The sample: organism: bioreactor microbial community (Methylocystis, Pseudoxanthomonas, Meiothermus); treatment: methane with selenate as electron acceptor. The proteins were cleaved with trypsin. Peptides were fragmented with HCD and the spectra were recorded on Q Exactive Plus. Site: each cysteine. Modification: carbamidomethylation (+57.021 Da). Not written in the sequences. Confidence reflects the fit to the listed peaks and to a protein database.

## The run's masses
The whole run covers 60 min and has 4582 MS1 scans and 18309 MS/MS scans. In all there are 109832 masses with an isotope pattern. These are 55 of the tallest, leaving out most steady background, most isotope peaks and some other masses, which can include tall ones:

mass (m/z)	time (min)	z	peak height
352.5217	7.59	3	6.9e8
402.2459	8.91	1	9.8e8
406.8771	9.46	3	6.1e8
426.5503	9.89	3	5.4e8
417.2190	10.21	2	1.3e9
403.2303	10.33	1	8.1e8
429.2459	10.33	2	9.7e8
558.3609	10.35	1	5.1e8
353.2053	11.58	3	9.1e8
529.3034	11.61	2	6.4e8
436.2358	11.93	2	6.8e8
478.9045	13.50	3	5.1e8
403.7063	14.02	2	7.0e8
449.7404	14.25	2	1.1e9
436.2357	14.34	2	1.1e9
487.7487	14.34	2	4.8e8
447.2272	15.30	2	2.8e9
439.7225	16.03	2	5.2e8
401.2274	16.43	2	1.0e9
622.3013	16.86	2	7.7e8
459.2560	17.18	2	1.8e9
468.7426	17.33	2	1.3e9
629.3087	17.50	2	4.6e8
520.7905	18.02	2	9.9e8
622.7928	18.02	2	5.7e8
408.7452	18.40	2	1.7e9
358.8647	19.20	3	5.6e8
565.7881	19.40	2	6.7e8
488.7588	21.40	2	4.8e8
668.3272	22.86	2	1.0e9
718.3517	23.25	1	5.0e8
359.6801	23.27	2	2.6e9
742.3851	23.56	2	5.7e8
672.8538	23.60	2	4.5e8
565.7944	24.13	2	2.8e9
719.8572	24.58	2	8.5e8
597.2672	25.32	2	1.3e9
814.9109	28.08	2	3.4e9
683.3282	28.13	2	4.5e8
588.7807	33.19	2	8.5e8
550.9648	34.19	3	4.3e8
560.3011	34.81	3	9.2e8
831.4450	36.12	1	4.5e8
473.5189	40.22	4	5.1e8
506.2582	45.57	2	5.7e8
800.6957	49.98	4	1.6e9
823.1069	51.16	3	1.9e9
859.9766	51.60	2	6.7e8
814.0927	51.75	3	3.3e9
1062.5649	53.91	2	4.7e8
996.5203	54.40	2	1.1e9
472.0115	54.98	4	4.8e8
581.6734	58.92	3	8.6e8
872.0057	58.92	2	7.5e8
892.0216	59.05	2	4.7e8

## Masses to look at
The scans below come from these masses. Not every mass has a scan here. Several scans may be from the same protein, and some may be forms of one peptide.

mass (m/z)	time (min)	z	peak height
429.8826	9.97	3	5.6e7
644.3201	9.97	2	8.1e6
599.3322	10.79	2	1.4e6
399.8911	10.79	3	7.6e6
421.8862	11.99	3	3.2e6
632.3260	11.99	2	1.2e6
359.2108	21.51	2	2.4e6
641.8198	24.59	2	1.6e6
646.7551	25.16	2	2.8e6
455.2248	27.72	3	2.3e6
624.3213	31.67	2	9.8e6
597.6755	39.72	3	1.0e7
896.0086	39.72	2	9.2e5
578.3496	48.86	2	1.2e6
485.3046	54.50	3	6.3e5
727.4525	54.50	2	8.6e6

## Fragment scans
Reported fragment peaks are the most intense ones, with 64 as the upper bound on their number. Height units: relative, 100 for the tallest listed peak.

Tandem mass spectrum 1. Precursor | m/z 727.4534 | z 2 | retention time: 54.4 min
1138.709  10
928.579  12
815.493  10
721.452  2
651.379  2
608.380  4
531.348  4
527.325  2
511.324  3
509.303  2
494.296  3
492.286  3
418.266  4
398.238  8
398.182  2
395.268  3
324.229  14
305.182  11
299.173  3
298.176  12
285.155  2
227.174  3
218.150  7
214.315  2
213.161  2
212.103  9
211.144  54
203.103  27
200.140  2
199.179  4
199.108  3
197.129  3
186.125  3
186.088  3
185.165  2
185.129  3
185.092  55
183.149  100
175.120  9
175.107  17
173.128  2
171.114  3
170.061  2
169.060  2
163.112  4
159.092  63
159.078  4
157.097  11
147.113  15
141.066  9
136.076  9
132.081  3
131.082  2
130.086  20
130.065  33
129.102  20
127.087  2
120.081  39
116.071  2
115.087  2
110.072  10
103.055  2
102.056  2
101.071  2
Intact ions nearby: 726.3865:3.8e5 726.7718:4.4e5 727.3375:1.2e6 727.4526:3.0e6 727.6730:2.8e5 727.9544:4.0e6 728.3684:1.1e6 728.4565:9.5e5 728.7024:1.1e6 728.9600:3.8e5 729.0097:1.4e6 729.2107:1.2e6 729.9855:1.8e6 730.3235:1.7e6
Matched peaks: {"y1": 147.11, "y2": 218.15, "y3": 305.18, "y4": 418.27, "y5": 531.35, "y8": 815.49, "y9": 928.58, "y11": 1138.71, "b2": 203.10, "y1-H2O": 129.10, "y1-NH3": 130.09, "y2-H2O": 200.14, "b2-H2O": 185.09, "b3-H2O": 298.18, "a2": 175.11, "int ANV": 285.16, "int LAN": 299.17, "int IPI": 324.23, "int PILA": 395.27, "int LANV": 398.24, "int PILANV": 608.38}
Plausible peptides:
1. TTIPILANVLLSAK, probability 99%

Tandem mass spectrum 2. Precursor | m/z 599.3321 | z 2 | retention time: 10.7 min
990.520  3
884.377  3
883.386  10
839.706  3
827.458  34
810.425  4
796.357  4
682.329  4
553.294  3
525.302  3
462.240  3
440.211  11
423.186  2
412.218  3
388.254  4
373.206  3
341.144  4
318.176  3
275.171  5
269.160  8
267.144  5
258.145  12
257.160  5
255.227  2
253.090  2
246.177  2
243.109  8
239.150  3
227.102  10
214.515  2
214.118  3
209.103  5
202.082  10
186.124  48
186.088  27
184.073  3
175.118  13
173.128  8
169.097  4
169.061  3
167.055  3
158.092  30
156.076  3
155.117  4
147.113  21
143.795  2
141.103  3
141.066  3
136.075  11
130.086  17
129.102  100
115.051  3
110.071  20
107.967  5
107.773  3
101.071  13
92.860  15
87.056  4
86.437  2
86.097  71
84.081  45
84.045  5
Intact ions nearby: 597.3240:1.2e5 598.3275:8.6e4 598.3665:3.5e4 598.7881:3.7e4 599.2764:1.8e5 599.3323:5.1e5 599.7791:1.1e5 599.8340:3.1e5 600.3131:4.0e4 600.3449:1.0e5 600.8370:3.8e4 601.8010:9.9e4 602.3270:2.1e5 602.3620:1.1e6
Matched peaks: {"y1": 147.11, "y2": 275.17, "y3": 388.25, "y7": 827.46, "b2": 186.09, "b3": 243.11, "y1-H2O": 129.10, "y1-NH3": 130.09, "y2-H2O": 257.16, "y2-NH3": 258.15, "b2-NH3": 169.06, "a1": 87.06, "a2": 158.09, "int PEN": 341.14, "int GKPE": 412.22, "int PENV": 440.21, "int PENVL": 553.29, "immonium E-H2O": 84.05, "immonium K-NH3": 84.08, "immonium L/I": 86.10, "immonium Q": 101.07}
Plausible peptides:
1. NAGKPENVLQK, probability 99%

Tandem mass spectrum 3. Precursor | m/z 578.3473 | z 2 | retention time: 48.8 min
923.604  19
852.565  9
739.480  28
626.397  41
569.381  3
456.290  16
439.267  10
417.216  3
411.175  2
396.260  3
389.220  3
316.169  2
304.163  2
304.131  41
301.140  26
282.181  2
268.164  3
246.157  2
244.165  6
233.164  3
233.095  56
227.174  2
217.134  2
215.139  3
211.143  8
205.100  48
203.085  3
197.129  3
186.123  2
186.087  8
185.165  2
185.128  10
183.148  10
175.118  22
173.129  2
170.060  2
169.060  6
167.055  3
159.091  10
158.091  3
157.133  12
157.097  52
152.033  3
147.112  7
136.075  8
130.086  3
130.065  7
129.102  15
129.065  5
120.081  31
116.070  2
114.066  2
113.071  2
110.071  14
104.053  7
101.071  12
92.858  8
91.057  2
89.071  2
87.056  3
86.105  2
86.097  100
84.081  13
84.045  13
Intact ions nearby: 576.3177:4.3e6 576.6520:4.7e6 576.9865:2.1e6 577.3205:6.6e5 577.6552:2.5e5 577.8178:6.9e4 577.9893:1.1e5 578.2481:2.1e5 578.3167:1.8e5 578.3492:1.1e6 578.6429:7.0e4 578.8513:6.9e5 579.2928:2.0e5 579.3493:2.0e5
Matched peaks: {"y1": 175.12, "y2": 246.16, "y4": 456.29, "y5": 569.38, "y6": 626.40, "y7": 739.48, "y8": 852.57, "y9": 923.60, "b2": 233.10, "b3": 304.13, "b4": 417.22, "y1-NH3": 158.09, "y4-NH3": 439.27, "a2": 205.10, "a4": 389.22, "int AL-CO": 157.13, "int LP-CO": 183.15, "int AL": 185.13, "int MA": 203.09, "int LP": 211.14, "int LL": 227.17, "int GLP": 268.16, "int PLA": 282.18, "int MAL": 316.17, "immonium L/I": 86.10, "immonium M": 104.05}
Plausible peptides:
1. TMALLGLPLAR, probability 99%

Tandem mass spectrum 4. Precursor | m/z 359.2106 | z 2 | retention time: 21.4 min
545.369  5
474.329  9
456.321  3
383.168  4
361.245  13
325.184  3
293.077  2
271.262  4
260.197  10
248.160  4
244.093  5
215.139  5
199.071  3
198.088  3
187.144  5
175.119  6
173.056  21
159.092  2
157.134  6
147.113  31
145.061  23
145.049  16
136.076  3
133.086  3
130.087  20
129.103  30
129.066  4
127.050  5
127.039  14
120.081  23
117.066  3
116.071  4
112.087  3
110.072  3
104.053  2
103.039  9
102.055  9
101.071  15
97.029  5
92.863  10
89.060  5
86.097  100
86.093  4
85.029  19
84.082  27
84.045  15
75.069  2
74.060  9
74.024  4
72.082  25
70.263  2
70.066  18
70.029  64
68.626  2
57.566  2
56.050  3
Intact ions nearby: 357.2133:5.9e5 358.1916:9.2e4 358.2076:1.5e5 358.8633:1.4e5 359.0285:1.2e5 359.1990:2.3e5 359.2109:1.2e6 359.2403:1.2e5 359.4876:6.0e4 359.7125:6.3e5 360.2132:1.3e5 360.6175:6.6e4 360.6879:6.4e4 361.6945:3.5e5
Matched peaks: {"y1": 147.11, "y2": 260.20, "y3": 361.25, "y4": 474.33, "y5": 545.37, "b2": 173.06, "b3": 244.09, "y1-H2O": 129.10, "y1-NH3": 130.09, "y4-H2O": 456.32, "a2": 145.06, "immonium T": 74.06, "immonium K-NH3": 84.08, "immonium L/I": 86.10}
Plausible peptides:
1. DGALTLK, probability 75%
2. none of these, probability 25%

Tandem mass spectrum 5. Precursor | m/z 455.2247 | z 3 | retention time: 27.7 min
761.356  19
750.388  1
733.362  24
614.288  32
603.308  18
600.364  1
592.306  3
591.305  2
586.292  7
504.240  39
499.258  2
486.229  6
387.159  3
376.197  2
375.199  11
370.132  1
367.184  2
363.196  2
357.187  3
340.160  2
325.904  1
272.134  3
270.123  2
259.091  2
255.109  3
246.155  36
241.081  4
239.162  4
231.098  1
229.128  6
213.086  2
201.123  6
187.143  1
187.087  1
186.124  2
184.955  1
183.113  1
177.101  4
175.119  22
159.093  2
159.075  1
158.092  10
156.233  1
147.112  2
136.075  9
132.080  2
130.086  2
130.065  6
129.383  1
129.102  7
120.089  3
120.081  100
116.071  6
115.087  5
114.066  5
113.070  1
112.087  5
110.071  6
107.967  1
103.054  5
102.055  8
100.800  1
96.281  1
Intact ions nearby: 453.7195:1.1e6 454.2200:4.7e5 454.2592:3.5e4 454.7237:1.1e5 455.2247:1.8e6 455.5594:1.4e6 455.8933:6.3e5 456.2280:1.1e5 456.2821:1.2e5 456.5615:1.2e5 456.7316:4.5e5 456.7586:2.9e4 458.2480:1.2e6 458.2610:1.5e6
Matched peaks: {"y1": 175.12, "y2": 246.16, "y3": 375.20, "y4": 504.24, "y5": 603.31, "b2": 272.13, "b3": 387.16, "b6": 614.29, "b7": 761.36, "y1-NH3": 158.09, "y2-NH3": 229.13, "y3-H2O": 357.19, "y4-H2O": 486.23, "b2-NH3": 255.11, "b3-NH3": 370.13, "a6": 586.29, "a7": 733.36, "int EE-CO": 231.10, "int EE-H2O": 241.08, "int EE": 259.09, "immonium E": 102.06, "immonium R-NH3": 112.09, "immonium F": 120.08, "y1-NH3 isotope": 159.09}
Plausible peptides:
1. DRDLGGFVEEAR, probability 99%

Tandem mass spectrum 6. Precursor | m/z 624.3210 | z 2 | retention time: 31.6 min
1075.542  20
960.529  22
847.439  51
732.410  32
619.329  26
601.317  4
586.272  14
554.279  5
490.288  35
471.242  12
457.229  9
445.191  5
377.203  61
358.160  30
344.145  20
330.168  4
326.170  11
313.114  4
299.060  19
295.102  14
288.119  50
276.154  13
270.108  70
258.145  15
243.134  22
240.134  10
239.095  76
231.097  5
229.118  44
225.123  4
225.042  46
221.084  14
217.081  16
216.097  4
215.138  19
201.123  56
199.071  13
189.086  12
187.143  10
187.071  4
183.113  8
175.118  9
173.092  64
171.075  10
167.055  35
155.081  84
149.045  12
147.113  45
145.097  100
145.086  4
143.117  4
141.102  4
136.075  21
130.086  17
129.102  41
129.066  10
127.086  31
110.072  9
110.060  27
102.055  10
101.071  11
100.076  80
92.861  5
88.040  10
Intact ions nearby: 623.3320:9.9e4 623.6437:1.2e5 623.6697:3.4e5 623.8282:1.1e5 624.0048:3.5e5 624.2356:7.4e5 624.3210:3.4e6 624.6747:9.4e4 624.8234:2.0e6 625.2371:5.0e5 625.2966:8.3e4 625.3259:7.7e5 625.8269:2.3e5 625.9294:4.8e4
Matched peaks: {"y1": 147.11, "y2": 276.15, "y3": 377.20, "y4": 490.29, "y5": 619.33, "y6": 732.41, "y7": 847.44, "y8": 960.53, "y9": 1075.54, "b2": 173.09, "b3": 288.12, "y1-H2O": 129.10, "y1-NH3": 130.09, "y2-H2O": 258.15, "y5-H2O": 601.32, "b2-H2O": 155.08, "b3-H2O": 270.11, "a2": 145.10, "int IT-CO": 187.14, "int TD-CO": 189.09, "int TD-H2O": 199.07, "int DL-CO": 201.12, "int IT": 215.14, "int TD": 217.08, "int LE-H2O": 225.12, "int DL": 229.12, "int TE": 231.10, "int LE": 243.13, "int TDL": 330.17, "int DLD": 344.15, "int DLE": 358.16, "int TDLD": 445.19, "int DLDL": 457.23, "int LDLE": 471.24, "immonium D": 88.04, "immonium E": 102.06}
Plausible peptides:
1. ATDLDLEITEK, probability 99%

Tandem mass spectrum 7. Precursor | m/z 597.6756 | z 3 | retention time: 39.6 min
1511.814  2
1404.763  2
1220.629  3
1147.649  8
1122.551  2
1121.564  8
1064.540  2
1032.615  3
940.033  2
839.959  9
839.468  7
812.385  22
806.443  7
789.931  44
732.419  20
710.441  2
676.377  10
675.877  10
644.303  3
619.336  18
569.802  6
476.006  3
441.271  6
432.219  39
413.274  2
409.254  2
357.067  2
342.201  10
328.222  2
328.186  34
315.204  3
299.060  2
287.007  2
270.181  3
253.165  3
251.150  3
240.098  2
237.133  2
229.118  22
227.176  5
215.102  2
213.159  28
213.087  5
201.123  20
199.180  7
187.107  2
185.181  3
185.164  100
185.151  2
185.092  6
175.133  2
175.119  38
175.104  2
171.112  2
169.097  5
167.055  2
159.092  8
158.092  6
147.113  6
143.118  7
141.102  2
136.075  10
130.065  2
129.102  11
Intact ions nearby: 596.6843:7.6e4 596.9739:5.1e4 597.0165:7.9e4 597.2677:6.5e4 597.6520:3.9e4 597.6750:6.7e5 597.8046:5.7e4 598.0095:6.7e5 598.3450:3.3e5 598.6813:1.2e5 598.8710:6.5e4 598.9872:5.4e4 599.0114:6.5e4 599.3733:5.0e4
Matched peaks: {"y1": 175.12, "y3": 432.22, "y5": 644.30, "y7": 812.39, "y10^2": 569.80, "y11^2": 619.34, "y12^2": 675.88, "y13^2": 732.42, "y14^2": 789.93, "y15^2": 839.47, "b2": 213.16, "b3": 328.19, "b4": 441.27, "b7": 710.44, "y1-NH3": 158.09, "y9-NH3": 1064.54, "y10-NH3": 1121.56, "y11-NH3": 1220.63, "a2": 185.16, "a4": 413.27, "int PA-CO": 141.10, "int GL-CO": 143.12, "int PA": 169.10, "int GL": 171.11, "int PD-CO": 185.09, "int VD-CO": 187.11, "int II-CO": 199.18, "int DI-CO": 201.12, "int PD": 213.09, "int VD": 215.10, "int II": 227.18, "int DI": 229.12, "int IVG": 270.18, "int DII": 342.20, "y12^2 isotope": 676.38}
Plausible peptides:
1. IVDIIVGLRPAPDQER, probability 99%

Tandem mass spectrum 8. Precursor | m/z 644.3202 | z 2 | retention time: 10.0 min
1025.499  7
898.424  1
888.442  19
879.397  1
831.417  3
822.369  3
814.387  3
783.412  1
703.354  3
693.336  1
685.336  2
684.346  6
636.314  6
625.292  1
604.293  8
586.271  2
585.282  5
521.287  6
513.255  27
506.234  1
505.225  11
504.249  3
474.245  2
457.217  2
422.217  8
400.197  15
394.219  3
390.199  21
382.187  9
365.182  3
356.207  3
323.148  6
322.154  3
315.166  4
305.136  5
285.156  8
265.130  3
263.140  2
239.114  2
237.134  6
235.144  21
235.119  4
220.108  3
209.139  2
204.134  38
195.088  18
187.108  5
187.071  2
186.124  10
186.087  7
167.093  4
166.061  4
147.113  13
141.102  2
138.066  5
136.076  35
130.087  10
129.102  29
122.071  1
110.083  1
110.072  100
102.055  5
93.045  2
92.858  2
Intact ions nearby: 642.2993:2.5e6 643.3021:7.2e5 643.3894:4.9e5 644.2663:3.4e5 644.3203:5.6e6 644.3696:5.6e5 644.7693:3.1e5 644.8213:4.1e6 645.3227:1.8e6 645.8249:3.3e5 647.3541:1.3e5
Matched peaks: {"y1": 147.11, "y2": 204.13, "y4": 390.20, "y5": 505.23, "y6": 604.29, "y8": 831.42, "y9": 888.44, "y10": 1025.50, "y10^2": 513.26, "b2": 263.14, "b3": 400.20, "b4": 457.22, "b5": 585.28, "b6": 684.35, "b7": 783.41, "y1-H2O": 129.10, "y1-NH3": 130.09, "y2-H2O": 186.12, "y2-NH3": 187.11, "y3-H2O": 315.17, "y8-NH3": 814.39, "y10-H2O^2": 504.25, "b3-H2O": 382.19, "a2": 235.14, "int HG-CO": 167.09, "int GQ": 186.09, "int GQ[Deamidated]": 187.07, "int HG": 195.09, "int VH-CO": 209.14, "int VH": 237.13, "int GQV": 285.16, "int HGQ": 323.15, "int VHGQ": 422.22, "immonium H": 110.07, "immonium Y": 136.08}
Plausible peptides:
1. YVHGQVVDGQ[Deamidated]GK, probability 98%

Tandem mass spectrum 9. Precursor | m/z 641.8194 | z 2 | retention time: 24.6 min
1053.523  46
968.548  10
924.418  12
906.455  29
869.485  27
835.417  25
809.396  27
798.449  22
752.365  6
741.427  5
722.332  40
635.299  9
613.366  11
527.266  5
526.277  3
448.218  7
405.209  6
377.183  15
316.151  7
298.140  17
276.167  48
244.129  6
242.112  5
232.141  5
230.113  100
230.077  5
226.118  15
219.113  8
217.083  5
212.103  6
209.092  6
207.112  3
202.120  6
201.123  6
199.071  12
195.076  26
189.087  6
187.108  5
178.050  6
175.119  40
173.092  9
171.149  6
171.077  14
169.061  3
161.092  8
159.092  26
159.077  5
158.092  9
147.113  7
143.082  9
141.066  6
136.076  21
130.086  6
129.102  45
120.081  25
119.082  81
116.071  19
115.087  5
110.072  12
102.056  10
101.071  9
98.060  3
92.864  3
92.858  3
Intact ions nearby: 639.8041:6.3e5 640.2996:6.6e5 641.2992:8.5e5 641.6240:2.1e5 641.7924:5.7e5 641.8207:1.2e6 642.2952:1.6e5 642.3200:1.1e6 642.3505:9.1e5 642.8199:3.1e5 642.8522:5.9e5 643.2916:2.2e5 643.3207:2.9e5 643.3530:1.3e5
Matched peaks: {"y1": 175.12, "y2": 276.17, "y3": 405.21, "y5": 635.30, "y6": 722.33, "y7": 835.42, "y8": 906.46, "y9": 1053.52, "y9^2": 527.27, "b2": 230.11, "b3": 377.18, "b4": 448.22, "y1-NH3": 158.09, "b2-H2O": 212.10, "a2": 202.12, "int IS": 201.12, "int FA": 219.11, "immonium Q": 101.07, "immonium E": 102.06, "immonium F": 120.08}
Plausible peptides:
1. TQFAISSE[Methyl]ETR, probability 85%
2. none of these, probability 15%

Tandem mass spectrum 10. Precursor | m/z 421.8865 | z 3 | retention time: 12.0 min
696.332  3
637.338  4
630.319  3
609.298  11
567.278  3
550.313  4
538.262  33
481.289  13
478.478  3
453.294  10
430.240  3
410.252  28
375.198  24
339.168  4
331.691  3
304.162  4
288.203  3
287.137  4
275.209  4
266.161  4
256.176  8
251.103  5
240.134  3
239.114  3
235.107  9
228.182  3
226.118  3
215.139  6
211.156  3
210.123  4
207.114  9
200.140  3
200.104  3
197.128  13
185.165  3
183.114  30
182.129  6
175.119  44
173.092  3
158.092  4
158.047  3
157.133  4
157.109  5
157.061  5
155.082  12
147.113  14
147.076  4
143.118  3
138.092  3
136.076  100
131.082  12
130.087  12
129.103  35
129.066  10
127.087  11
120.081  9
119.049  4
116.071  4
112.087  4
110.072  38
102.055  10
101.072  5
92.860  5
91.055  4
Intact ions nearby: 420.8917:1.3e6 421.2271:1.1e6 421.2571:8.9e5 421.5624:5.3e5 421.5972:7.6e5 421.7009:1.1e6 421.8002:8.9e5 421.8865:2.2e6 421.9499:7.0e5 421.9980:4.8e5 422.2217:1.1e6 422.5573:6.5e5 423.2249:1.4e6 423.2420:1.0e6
Matched peaks: {"y1": 175.12, "y2": 304.16, "y3": 375.20, "y4": 538.26, "y5": 609.30, "y6": 696.33, "b2": 256.18, "b4": 410.25, "b5": 481.29, "y1-H2O": 157.11, "y1-NH3": 158.09, "y2-NH3": 287.14, "b2-NH3^2": 120.08, "b6-H2O": 550.31, "b7-H2O": 637.34, "a2": 228.18, "a5": 453.29, "int GA-CO": 101.07, "int PG-CO": 127.09, "int GA": 129.07, "int PG": 155.08, "int VP": 197.13, "int AY-CO": 207.11, "int PGA": 226.12, "int AY": 235.11, "immonium E": 102.06, "immonium R-NH3": 112.09, "immonium Y": 136.08}
Plausible peptides:
1. RVPGASSAYAER, probability 99%

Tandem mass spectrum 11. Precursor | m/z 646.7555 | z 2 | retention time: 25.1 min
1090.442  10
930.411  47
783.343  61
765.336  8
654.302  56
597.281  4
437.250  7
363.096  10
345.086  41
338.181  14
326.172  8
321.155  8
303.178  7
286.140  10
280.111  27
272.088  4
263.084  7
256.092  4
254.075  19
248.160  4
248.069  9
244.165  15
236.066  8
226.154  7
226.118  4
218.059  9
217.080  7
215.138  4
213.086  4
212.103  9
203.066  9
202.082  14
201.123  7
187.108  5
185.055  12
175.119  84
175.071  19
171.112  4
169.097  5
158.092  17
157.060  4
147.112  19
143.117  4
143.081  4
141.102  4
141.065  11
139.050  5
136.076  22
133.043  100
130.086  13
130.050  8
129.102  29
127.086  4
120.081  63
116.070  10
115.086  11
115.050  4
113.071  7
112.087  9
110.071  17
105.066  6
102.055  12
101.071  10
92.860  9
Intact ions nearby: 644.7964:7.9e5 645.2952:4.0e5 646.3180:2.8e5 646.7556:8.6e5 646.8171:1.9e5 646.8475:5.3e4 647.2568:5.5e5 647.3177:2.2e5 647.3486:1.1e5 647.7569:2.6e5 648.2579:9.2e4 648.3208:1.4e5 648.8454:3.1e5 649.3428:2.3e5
Matched peaks: {"y1": 175.12, "y2": 338.18, "y3": 437.25, "y4": 597.28, "y5": 654.30, "y6": 783.34, "y7": 930.41, "y8": 1090.44, "b2": 203.07, "b3": 363.10, "y1-NH3": 158.09, "y2-NH3": 321.16, "y6-H2O": 765.34, "b2-H2O": 185.06, "b3-H2O": 345.09, "a2": 175.07, "int GC": 218.06, "int SC": 248.07, "immonium E": 102.06, "immonium R-NH3": 112.09, "immonium F": 120.08, "immonium C(cam)": 133.04, "immonium Y": 136.08}
Plausible peptides:
1. DSCFEGCVYR, probability 99%

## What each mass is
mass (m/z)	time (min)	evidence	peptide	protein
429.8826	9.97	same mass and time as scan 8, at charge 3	YVHGQVVDGQ[Deamidated]GK	tsf
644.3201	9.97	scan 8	YVHGQVVDGQ[Deamidated]GK	tsf
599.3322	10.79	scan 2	NAGKPENVLQK	a variant or close relative of tsf
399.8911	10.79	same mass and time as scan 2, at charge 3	NAGKPENVLQK	a variant or close relative of tsf
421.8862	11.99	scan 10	RVPGASSAYAER	a variant or close relative of Efflux RND transporter permease subunit (A0A3G8MA33)
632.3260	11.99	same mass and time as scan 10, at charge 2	RVPGASSAYAER	a variant or close relative of Efflux RND transporter permease subunit (A0A3G8MA33)
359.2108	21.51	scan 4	DGALTLK (uncertain)	Beta sliding clamp (A0ABX6EIX3), if the peptide is right
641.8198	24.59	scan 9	TQFAISSE[Methyl]ETR	Beta sliding clamp (A0ABX6EIX3)
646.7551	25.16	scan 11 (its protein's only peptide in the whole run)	DSCFEGCVYR	6-carboxy-5,6,7,8-tetrahydropterin synthase (A0A9W6GQK5) (rests on one peptide)
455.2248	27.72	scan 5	DRDLGGFVEEAR	Efflux RND transporter permease subunit (A0A3G8MA33)
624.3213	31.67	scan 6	ATDLDLEITEK	Beta sliding clamp (A0ABX6EIX3)
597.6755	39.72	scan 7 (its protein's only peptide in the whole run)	IVDIIVGLRPAPDQER	amtB (rests on one peptide)
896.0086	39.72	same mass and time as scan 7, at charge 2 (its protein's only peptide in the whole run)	IVDIIVGLRPAPDQER	amtB (rests on one peptide)
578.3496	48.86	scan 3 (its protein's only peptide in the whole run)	TMALLGLPLAR	Membrane protein (A0A9W6GWK7) (rests on one peptide)
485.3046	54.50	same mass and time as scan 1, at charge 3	TTIPILANVLLSAK	Beta sliding clamp (A0ABX6EIX3)
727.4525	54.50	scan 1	TTIPILANVLLSAK	Beta sliding clamp (A0ABX6EIX3)

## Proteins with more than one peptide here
- Scans 1, 6 and 9: 3 peptides of Beta sliding clamp (F7D13_08615, A0ABX6EIX3, Methylocystis rosea). These scans cover residues 25-38, 46-56 and 143-153 of its 372 residues. Scan 4 may belong here too.
- Scans 2 and 8: 2 peptides of Elongation factor Ts (tsf, A0A9W6LSS5, Methylocystis echinoides) or of its close relatives.
- Scans 5 and 10: 2 peptides of Efflux RND transporter permease subunit (EHO51_18720, A0A3G8MA33, Methylocystis rosea) or of its close relatives.